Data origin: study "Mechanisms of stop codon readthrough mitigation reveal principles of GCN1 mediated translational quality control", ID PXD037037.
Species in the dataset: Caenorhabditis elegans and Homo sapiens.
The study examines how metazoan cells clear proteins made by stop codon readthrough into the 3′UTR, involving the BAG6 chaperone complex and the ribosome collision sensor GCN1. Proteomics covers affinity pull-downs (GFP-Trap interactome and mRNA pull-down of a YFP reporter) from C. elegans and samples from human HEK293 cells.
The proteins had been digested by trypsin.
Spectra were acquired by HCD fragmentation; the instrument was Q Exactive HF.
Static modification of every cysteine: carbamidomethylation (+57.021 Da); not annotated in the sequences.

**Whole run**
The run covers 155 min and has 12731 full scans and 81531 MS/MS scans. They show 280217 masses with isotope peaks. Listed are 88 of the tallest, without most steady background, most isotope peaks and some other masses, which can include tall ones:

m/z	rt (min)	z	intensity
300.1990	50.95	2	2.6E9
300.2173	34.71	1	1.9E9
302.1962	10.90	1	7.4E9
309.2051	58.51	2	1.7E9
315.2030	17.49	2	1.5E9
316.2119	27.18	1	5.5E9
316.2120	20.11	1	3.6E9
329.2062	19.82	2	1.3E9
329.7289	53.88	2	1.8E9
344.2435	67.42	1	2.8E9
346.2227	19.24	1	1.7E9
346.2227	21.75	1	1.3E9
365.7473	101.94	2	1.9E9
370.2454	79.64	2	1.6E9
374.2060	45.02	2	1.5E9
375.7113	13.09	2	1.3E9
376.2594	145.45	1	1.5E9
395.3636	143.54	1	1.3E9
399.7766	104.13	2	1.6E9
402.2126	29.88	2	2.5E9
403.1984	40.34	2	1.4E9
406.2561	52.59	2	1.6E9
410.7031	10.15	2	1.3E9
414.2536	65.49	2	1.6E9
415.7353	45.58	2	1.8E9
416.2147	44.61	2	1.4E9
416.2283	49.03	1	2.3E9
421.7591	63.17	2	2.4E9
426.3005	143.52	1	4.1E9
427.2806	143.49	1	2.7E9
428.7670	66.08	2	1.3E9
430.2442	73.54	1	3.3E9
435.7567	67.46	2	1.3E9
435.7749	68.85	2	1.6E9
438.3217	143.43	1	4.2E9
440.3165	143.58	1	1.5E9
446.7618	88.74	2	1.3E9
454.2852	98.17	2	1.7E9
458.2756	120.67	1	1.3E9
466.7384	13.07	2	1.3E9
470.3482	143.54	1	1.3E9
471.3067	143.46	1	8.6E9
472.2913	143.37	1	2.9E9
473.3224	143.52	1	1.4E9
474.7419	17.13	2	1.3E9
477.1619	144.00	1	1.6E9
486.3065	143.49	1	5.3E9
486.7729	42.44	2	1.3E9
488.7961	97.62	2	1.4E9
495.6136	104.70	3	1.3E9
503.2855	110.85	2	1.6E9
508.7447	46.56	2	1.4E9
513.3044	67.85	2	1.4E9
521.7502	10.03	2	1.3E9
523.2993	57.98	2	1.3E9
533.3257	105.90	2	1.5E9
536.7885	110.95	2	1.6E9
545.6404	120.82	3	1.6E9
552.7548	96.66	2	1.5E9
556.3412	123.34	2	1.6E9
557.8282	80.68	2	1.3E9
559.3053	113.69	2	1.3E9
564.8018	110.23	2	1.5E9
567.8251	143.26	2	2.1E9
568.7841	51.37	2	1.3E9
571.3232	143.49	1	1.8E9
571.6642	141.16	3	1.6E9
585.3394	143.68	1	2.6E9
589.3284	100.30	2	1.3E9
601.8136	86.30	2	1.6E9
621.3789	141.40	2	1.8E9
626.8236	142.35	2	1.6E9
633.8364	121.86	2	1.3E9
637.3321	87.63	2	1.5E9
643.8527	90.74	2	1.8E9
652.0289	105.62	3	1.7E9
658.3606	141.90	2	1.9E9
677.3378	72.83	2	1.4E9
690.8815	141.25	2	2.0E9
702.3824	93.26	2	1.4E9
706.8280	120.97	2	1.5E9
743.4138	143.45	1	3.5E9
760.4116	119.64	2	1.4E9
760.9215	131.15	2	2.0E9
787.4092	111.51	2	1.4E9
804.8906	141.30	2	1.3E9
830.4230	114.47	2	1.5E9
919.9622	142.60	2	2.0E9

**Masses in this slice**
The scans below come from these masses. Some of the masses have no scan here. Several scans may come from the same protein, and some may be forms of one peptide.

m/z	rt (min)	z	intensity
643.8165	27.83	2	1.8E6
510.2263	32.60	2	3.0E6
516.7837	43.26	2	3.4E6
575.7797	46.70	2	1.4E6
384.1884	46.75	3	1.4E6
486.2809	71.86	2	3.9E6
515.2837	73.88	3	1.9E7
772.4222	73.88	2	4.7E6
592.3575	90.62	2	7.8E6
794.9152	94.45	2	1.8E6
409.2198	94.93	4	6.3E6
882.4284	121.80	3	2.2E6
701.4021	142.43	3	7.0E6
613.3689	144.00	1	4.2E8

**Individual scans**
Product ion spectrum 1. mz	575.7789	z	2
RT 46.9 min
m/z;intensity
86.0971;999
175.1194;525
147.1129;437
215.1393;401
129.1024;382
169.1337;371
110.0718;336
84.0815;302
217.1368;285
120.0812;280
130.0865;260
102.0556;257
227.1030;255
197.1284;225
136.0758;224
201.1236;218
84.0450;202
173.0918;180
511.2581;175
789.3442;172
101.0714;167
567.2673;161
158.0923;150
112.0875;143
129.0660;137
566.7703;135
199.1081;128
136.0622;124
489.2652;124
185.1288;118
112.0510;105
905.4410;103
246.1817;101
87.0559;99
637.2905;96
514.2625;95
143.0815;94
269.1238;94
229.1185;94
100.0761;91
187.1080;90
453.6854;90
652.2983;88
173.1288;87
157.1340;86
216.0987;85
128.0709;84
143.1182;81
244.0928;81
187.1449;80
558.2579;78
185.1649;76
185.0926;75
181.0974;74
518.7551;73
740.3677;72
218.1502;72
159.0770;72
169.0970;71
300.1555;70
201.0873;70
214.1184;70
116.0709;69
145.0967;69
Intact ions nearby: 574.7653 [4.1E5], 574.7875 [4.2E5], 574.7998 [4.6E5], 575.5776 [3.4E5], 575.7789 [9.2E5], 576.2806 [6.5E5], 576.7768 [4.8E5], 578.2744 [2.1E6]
Fragment assignments: 84.0450 [Imm-E-H2O], 86.0971 [Imm-L/I], 102.0556 [a1], 112.0875 [Imm-R-NH3], 120.0812 [Imm-F], 158.0923 [y1-NH3], 175.1194 [y1], 269.1238 [b2-NH3], 511.2581 [y8^2+], 514.2625 [b4], 566.7703 [precursor-H2O^2+], 567.2673 [precursor-NH3^2+], 637.2905 [y5]
Suggested sequence: ERIDEEFGR
Estimated confidence: 90%
Other contenders: none
Protein: Mitochondrial import inner membrane translocase subunit tim-16 (F45G2.8, O62250)

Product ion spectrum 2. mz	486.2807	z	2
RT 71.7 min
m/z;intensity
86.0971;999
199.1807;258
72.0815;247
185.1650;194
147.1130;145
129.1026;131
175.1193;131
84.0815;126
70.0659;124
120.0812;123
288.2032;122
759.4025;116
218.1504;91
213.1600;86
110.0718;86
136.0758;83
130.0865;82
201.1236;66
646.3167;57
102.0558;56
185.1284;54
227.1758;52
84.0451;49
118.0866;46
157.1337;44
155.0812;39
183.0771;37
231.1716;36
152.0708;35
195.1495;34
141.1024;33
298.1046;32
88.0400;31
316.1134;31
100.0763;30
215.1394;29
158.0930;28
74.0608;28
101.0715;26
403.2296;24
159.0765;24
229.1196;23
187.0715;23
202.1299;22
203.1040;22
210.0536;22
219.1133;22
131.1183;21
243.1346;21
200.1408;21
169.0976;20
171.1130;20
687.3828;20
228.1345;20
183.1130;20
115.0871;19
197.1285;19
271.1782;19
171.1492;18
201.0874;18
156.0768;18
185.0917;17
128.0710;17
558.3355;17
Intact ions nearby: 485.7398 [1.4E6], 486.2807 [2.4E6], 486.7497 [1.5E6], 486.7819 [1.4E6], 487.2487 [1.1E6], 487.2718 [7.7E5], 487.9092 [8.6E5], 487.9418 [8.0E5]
Fragment assignments: 72.0815 [Imm-V], 84.0451 [Imm-E-H2O], 86.0971 [Imm-L/I], 88.0400 [Imm-D], 102.0558 [Imm-E], 158.0930 [y1-NH3], 175.1193 [y1], 185.1650 [a2], 195.1495 [b2-H2O], 199.1807 [internal-IL-CO], 200.1408 [internal-LN-CO], 201.1236 [internal-DL-CO], 213.1600 [b2], 227.1758 [internal-IL], 228.1345 [internal-LN], 229.1196 [internal-DL], 271.1782 [y2-NH3], 288.2032 [y2], 403.2296 [y3], 646.3167 [y5], 759.4025 [y6]
Suggested sequence: VILNEDLR
Estimated confidence: 98%
Other contenders: none
Protein: Survival of motor neuron-related-splicing factor 30 (tdrd-3, Q965Q9)

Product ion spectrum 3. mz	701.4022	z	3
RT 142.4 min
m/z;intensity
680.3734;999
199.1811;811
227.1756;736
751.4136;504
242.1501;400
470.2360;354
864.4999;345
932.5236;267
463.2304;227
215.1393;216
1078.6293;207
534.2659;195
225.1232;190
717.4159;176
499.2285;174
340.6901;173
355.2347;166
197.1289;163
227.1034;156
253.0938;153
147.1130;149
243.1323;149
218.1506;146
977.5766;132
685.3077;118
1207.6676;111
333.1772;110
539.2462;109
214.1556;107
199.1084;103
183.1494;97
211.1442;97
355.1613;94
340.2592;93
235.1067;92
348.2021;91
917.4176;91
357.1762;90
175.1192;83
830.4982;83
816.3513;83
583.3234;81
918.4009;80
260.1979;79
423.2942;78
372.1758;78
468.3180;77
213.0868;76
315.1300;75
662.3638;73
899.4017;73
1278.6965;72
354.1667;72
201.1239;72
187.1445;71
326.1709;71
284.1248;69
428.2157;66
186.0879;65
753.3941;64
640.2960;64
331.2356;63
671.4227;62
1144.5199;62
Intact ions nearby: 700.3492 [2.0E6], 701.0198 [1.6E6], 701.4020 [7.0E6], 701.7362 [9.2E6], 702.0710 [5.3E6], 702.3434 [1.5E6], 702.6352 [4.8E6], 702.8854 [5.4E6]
Fragment assignments: 147.1130 [y1], 183.1494 [internal-PL-CO], 186.0879 [internal-NA], 187.1445 [internal-TL-CO], 197.1289 [internal-TL-H2O], 199.1811 [a2], 201.1239 [y2-NH3], 211.1442 [internal-PL], 214.1556 [internal-LQ-CO], 215.1393 [internal-TL], 218.1506 [y2], 225.1232 [internal-LE-H2O], 227.1756 [b2], 242.1501 [internal-LQ], 243.1323 [internal-LE], 253.0938 [internal-HD], 315.1300 [internal-ENA], 333.1772 [y3], 340.2592 [b3], 340.6901 [y6^2+], 348.2021 [internal-PLH], 355.2347 [internal-LLQ], 357.1762 [internal-LEN], 428.2157 [internal-LENA], 463.2304 [internal-PLHD], 468.3180 [b4], 470.2360 [y4], 534.2659 [internal-PLHDA], 583.3234 [y5], 662.3638 [y6-H2O], 680.3734 [y6], 751.4136 [y7], 864.4999 [y8], 977.5766 [y9], 1078.6293 [y10], 1207.6676 [y11], 1278.6965 [y12]
Suggested sequence: LLLQLENAETLLAPLHDAK
Estimated confidence: 99%
Other contenders: none
Protein: Calcium uniporter protein, mitochondrial (mcu-1, Q21121)

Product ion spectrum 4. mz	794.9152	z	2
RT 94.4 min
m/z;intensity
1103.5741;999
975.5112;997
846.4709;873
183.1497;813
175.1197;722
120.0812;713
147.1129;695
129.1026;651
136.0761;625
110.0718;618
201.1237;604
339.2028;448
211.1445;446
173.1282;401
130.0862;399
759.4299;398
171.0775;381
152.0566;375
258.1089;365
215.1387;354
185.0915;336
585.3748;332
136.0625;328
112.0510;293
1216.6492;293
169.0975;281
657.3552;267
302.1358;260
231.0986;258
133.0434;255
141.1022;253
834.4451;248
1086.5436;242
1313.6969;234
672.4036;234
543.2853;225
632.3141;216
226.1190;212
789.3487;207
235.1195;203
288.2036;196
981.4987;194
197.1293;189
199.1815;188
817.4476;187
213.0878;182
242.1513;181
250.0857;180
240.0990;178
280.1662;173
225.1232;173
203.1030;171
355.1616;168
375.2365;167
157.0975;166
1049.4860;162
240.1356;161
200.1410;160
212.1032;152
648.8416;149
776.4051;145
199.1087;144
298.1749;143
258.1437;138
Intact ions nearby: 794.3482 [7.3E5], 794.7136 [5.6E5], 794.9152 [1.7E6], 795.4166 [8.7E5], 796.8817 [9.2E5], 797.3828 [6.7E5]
Fragment assignments: 171.0775 [b2-H2O], 175.1197 [y1], 258.1089 [b3-H2O], 280.1662 [internal-SPI-H2O], 288.2036 [y2], 298.1749 [internal-SPI], 339.2028 [internal-PIQ], 355.1616 [b4-H2O], 375.2365 [y3], 543.2853 [y10-H2O^2+], 585.3748 [y5], 648.8416 [y12-NH3^2+], 657.3552 [y12^2+], 672.4036 [y6], 759.4299 [y7], 846.4709 [y8], 975.5112 [y9], 1086.5436 [y10-NH3], 1103.5741 [y10], 1216.6492 [y11], 1313.6969 [y12]
Suggested sequence: STSPIQESSSPLSIR
Estimated confidence: 99%
Other contenders: none
Protein: Calcium uniporter protein, mitochondrial (mcu-1, Q21121)

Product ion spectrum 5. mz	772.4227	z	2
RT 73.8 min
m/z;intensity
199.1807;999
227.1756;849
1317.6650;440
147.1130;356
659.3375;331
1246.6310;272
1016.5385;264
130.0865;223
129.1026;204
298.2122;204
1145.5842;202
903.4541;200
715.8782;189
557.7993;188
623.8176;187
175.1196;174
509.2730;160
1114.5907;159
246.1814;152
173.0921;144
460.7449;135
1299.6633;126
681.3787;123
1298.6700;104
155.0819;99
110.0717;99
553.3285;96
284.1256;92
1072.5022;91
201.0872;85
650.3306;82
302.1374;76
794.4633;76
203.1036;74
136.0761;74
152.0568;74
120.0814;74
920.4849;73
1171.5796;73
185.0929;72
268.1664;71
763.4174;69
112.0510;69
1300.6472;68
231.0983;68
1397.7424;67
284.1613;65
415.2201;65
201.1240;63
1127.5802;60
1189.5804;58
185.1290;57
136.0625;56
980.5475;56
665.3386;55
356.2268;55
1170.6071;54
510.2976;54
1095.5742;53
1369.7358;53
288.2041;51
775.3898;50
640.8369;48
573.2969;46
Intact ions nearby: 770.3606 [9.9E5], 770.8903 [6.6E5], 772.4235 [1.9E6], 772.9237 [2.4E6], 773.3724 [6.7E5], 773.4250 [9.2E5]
Fragment assignments: 129.1026 [y1-H2O], 130.0865 [y1-NH3], 147.1130 [y1], 155.0819 [internal-AT-H2O], 173.0921 [internal-AT], 185.1290 [internal-LA], 199.1807 [a2], 203.1036 [internal-TE-CO], 227.1756 [b2], 231.0983 [internal-TE], 246.1814 [y2], 284.1256 [internal-ATE-H2O], 298.2122 [b3], 302.1374 [internal-ATE], 356.2268 [y3-H2O], 415.2201 [internal-LATE], 510.2976 [b5-H2O], 573.2969 [y9^2+], 623.8176 [y10^2+], 650.3306 [y11-H2O^2+], 659.3375 [y11^2+], 715.8782 [y12^2+], 763.4174 [precursor-H2O^2+], 903.4541 [y7], 1016.5385 [y8], 1127.5802 [y9-H2O], 1145.5842 [y9], 1170.6071 [b10], 1246.6310 [y10], 1298.6700 [b11], 1299.6633 [y11-H2O], 1300.6472 [y11-NH3], 1317.6650 [y11]
Suggested sequence: LLATELEDREQVK
Estimated confidence: 99%
Other contenders: none
Protein: Small-subunit processome Utp12 domain-containing protein (CELE_F13H8.2, Q19433)

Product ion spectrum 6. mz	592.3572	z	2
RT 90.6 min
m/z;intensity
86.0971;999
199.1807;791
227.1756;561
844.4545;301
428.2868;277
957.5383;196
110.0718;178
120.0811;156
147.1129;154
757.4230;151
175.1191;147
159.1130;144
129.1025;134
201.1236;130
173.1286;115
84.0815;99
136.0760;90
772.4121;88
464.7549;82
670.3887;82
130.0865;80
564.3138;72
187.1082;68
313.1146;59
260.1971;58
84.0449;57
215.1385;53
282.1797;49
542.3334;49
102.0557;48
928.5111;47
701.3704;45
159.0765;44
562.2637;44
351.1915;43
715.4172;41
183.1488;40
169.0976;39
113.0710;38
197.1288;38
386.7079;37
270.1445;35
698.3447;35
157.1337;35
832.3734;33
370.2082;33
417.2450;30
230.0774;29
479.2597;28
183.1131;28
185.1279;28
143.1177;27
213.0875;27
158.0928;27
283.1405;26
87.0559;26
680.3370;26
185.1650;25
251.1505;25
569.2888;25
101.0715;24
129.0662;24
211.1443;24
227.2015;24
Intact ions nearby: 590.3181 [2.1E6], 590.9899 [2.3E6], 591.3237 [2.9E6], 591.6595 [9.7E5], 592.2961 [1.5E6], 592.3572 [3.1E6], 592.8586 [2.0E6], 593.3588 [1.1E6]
Fragment assignments: 84.0815 [Imm-K-NH3], 86.0971 [Imm-L/I], 87.0559 [Imm-N], 101.0715 [internal-GA-CO], 129.0662 [internal-GA], 129.1025 [y1-H2O], 130.0865 [y1-NH3], 147.1129 [y1], 157.1337 [internal-AL-CO], 169.0976 [internal-PA], 173.1286 [internal-LS-CO], 183.1131 [internal-LS-H2O], 185.1279 [internal-AL], 199.1807 [a2], 201.1236 [internal-LS], 227.1756 [b2], 260.1971 [y2], 282.1797 [internal-PAL], 283.1405 [internal-ANP], 370.2082 [y8-H2O^2+], 428.2868 [y4], 542.3334 [y5], 670.3887 [y7], 757.4230 [y8], 844.4545 [y9], 957.5383 [y10]
Suggested sequence: LLLSSGANPALK
Estimated confidence: 99%
Other contenders: none
Protein: EIF3k (CELE_T16G1.9, Q9U367)

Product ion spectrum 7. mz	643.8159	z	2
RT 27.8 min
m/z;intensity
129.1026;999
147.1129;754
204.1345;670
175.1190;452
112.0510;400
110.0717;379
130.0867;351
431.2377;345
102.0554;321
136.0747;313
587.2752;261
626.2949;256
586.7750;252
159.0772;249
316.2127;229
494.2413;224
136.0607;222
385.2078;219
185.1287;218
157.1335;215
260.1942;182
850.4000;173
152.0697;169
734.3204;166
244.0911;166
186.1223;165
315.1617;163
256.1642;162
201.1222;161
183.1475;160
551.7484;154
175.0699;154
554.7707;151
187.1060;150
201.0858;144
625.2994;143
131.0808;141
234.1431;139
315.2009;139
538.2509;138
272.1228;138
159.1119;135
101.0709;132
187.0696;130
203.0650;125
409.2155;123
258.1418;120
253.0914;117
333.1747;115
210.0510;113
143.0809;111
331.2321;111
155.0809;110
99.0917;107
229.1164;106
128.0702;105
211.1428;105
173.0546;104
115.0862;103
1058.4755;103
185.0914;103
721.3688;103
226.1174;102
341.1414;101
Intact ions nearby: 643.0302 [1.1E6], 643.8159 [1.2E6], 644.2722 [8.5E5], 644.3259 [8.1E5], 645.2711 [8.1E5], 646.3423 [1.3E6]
Fragment assignments: 102.0554 [Imm-E], 110.0717 [Imm-H], 129.1026 [y1-H2O], 130.0867 [y1-NH3], 147.1129 [y1], 157.1335 [a2], 185.1287 [b2], 186.1223 [y2-H2O], 187.1060 [y2-NH3], 204.1345 [y2], 315.1617 [y3-H2O], 333.1747 [y3], 494.2413 [y9^2+], 551.7484 [y10^2+], 587.2752 [y11^2+], 721.3688 [y7], 850.4000 [y8]
Suggested sequence: LADHETSSLEGK
Estimated confidence: 99%
Other contenders: none
Protein: EIF3k (CELE_T16G1.9, Q9U367)

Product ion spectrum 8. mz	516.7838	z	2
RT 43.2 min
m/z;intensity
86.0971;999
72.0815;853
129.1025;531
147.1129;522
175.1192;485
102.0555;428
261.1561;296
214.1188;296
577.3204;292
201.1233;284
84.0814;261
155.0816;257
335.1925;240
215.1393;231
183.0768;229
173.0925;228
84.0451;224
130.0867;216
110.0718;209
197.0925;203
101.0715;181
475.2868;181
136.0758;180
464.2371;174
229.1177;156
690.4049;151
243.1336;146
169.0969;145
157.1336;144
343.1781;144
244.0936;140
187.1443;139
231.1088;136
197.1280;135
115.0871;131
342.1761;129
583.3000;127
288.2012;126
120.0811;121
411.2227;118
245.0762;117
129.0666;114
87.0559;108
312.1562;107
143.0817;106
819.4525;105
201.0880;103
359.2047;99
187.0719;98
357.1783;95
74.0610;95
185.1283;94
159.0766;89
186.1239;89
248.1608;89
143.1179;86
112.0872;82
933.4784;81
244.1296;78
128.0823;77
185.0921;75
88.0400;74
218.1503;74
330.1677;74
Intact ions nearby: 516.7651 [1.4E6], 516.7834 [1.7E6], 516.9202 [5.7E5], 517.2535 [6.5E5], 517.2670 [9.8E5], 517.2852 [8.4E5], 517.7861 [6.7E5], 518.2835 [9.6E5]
Fragment assignments: 72.0815 [Imm-V], 74.0610 [Imm-T], 84.0451 [Imm-E-H2O], 84.0814 [Imm-K-NH3], 86.0971 [Imm-L/I], 87.0559 [Imm-N], 102.0555 [Imm-E], 129.1025 [y1-H2O], 130.0867 [y1-NH3], 147.1129 [y1], 186.1239 [a2], 197.0925 [b2-NH3], 214.1188 [b2], 248.1608 [y2], 312.1562 [internal-IES-H2O], 330.1677 [internal-IES], 335.1925 [y3], 357.1783 [internal-NEI], 464.2371 [y4], 577.3204 [y5], 690.4049 [y6], 819.4525 [y7]
Suggested sequence: VNEIIESTK
Estimated confidence: 99%
Other contenders: none
Protein: Small-subunit processome Utp12 domain-containing protein (CELE_F13H8.2, Q19433)

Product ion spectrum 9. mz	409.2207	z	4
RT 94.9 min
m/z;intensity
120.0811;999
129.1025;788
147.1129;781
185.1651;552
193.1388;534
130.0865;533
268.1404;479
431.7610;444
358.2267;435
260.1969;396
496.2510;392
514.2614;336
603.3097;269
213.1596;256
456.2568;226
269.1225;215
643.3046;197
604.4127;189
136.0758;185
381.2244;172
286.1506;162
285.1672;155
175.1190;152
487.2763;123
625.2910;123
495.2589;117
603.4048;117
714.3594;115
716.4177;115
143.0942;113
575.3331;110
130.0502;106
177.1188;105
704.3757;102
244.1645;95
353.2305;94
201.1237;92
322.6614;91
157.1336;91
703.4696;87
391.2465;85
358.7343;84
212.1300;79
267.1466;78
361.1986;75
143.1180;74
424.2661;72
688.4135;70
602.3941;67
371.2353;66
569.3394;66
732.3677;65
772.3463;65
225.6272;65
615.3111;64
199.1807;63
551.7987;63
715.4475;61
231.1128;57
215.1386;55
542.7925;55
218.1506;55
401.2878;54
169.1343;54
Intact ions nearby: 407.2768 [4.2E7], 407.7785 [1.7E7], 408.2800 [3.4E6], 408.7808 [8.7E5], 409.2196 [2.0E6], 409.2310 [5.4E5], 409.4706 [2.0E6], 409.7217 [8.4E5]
Fragment assignments: 120.0811 [Imm-F], 129.1025 [y1-H2O], 130.0865 [y1-NH3], 147.1129 [y1], 260.1969 [y2], 268.1404 [b2-H2O], 269.1225 [b2-NH3], 286.1506 [b2], 358.2267 [y6^2+], 361.1986 [internal-FGR], 381.2244 [b3-H2O], 431.7610 [y7^2+], 456.2568 [internal-GRIE], 487.2763 [y8-H2O^2+], 496.2510 [b4-H2O], 514.2614 [b4], 551.7987 [y9-H2O^2+], 615.3111 [a5], 625.2910 [b5-H2O], 643.3046 [b5], 715.4475 [y6], 772.3463 [b6]
Suggested sequence: ERIDEEFGRIELK
Estimated confidence: 99%
Other contenders: none
Protein: Mitochondrial import inner membrane translocase subunit tim-16 (F45G2.8, O62250)

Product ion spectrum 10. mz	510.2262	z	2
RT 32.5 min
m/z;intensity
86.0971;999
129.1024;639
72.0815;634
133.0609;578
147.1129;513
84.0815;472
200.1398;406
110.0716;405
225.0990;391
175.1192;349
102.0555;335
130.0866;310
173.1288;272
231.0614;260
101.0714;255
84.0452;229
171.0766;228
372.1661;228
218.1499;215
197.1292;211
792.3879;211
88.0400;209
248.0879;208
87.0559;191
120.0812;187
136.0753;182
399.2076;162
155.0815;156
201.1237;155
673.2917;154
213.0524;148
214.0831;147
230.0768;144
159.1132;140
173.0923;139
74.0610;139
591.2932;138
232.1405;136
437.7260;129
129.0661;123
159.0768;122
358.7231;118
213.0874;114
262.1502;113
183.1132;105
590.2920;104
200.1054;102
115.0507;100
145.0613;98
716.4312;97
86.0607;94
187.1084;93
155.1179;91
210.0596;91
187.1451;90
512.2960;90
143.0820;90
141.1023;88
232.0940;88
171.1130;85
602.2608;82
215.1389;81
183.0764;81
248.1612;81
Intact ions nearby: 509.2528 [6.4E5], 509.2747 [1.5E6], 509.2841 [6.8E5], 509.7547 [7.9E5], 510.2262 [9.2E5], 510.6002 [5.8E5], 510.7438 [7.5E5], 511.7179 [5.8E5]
Fragment assignments: 72.0815 [Imm-V], 74.0610 [Imm-T], 84.0452 [Imm-E-H2O], 87.0559 [Imm-N], 88.0400 [Imm-D], 102.0555 [Imm-E], 110.0716 [Imm-H], 115.0507 [y1-H2O], 120.0812 [Imm-F], 133.0609 [y1], 225.0990 [b2], 230.0768 [y2-H2O], 231.0614 [y2-NH3], 248.0879 [y2], 372.1661 [b3], 602.2608 [b5], 673.2917 [b6]
Suggested sequence: SHFTEAVDN
Estimated confidence: 99%
Other contenders: none
Protein: Medium-chain acyl-CoA ligase ACSF2, mitochondrial (acs-2, O18693)

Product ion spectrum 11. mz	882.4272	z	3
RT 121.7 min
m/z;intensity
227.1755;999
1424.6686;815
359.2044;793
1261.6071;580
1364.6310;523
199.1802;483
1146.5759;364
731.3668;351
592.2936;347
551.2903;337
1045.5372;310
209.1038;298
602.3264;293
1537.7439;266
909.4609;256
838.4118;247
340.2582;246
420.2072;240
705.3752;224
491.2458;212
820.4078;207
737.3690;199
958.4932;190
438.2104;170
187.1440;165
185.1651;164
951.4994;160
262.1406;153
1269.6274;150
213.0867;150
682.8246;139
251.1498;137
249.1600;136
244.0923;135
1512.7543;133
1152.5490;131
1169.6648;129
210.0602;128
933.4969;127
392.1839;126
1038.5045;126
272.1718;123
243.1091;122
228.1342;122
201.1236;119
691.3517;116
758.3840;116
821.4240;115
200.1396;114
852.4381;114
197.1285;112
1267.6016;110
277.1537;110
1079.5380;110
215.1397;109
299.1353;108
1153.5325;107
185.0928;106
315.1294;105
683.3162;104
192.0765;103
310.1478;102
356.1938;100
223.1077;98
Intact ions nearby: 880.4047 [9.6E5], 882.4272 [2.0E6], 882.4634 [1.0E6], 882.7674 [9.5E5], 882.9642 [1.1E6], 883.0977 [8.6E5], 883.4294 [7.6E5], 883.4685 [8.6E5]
Fragment assignments: 209.1038 [b2], 262.1406 [y2], 299.1353 [internal-NSP], 310.1478 [b3], 356.1938 [internal-IQN], 420.2072 [y4], 438.2104 [b5], 491.2458 [y5], 551.2903 [b6], 592.2936 [y6], 682.8246 [y13^2+], 705.3752 [y7], 737.3690 [b7], 820.4078 [b8-H2O], 838.4118 [b8], 852.4381 [y8], 909.4609 [y9], 933.4969 [b9-H2O], 951.4994 [b9], 1038.5045 [y10], 1152.5490 [y11], 1267.6016 [y12], 1364.6310 [y13]
Suggested sequence: AHTGAIWTIQNSPDNEGFITASADK with an M+1 precursor
Estimated confidence: 90%
Other contenders: AHTGAIWTIQN(deam)SPDNEGFITASADK (confidence 5%)
Either deamidation, or the instrument picked a heavier isotope.
Protein: Small-subunit processome Utp12 domain-containing protein (CELE_F13H8.2, Q19433)

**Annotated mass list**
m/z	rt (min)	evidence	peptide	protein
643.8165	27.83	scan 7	LADHETSSLEGK	EIF3k (Q9U367)
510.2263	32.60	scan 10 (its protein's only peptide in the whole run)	SHFTEAVDN	acs-2 (rests on one peptide)
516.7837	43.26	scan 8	VNEIIESTK	Small-subunit processome Utp12 domain-containing protein (Q19433)
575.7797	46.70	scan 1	ERIDEEFGR	F45G2.8
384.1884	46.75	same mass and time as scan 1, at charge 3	ERIDEEFGR	F45G2.8
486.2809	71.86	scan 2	VILNEDLR	tdrd-3
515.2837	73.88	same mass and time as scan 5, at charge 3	LLATELEDREQVK	Small-subunit processome Utp12 domain-containing protein (Q19433)
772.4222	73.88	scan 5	LLATELEDREQVK	Small-subunit processome Utp12 domain-containing protein (Q19433)
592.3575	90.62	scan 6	LLLSSGANPALK	EIF3k (Q9U367)
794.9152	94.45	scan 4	STSPIQESSSPLSIR	mcu-1
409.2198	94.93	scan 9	ERIDEEFGRIELK	F45G2.8
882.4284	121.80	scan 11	AHTGAIWTIQNSPDNEGFITASADK with an M+1 precursor	Small-subunit processome Utp12 domain-containing protein (Q19433)
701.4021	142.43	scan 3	LLLQLENAETLLAPLHDAK	mcu-1
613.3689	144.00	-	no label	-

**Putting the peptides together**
- Scans 1 and 9: 2 peptides of Mitochondrial import inner membrane translocase subunit tim-16 (F45G2.8, O62250). These scans cover residues 112-124 of its 136 residues.
- Scans 3 and 4: 2 peptides of Calcium uniporter protein, mitochondrial (mcu-1, Q21121). These scans cover residues 40-54 and 182-200 of its 333 residues.
- Scans 5, 8 and 11: 3 peptides of Small-subunit processome Utp12 domain-containing protein (CELE_F13H8.2, Q19433). These scans cover residues 53-61, 491-515 and 890-902 of its 929 residues.
- Scans 6 and 7: 2 peptides of EIF3k (CELE_T16G1.9, Q9U367). These scans cover residues 183-194 and 338-349 of its 945 residues.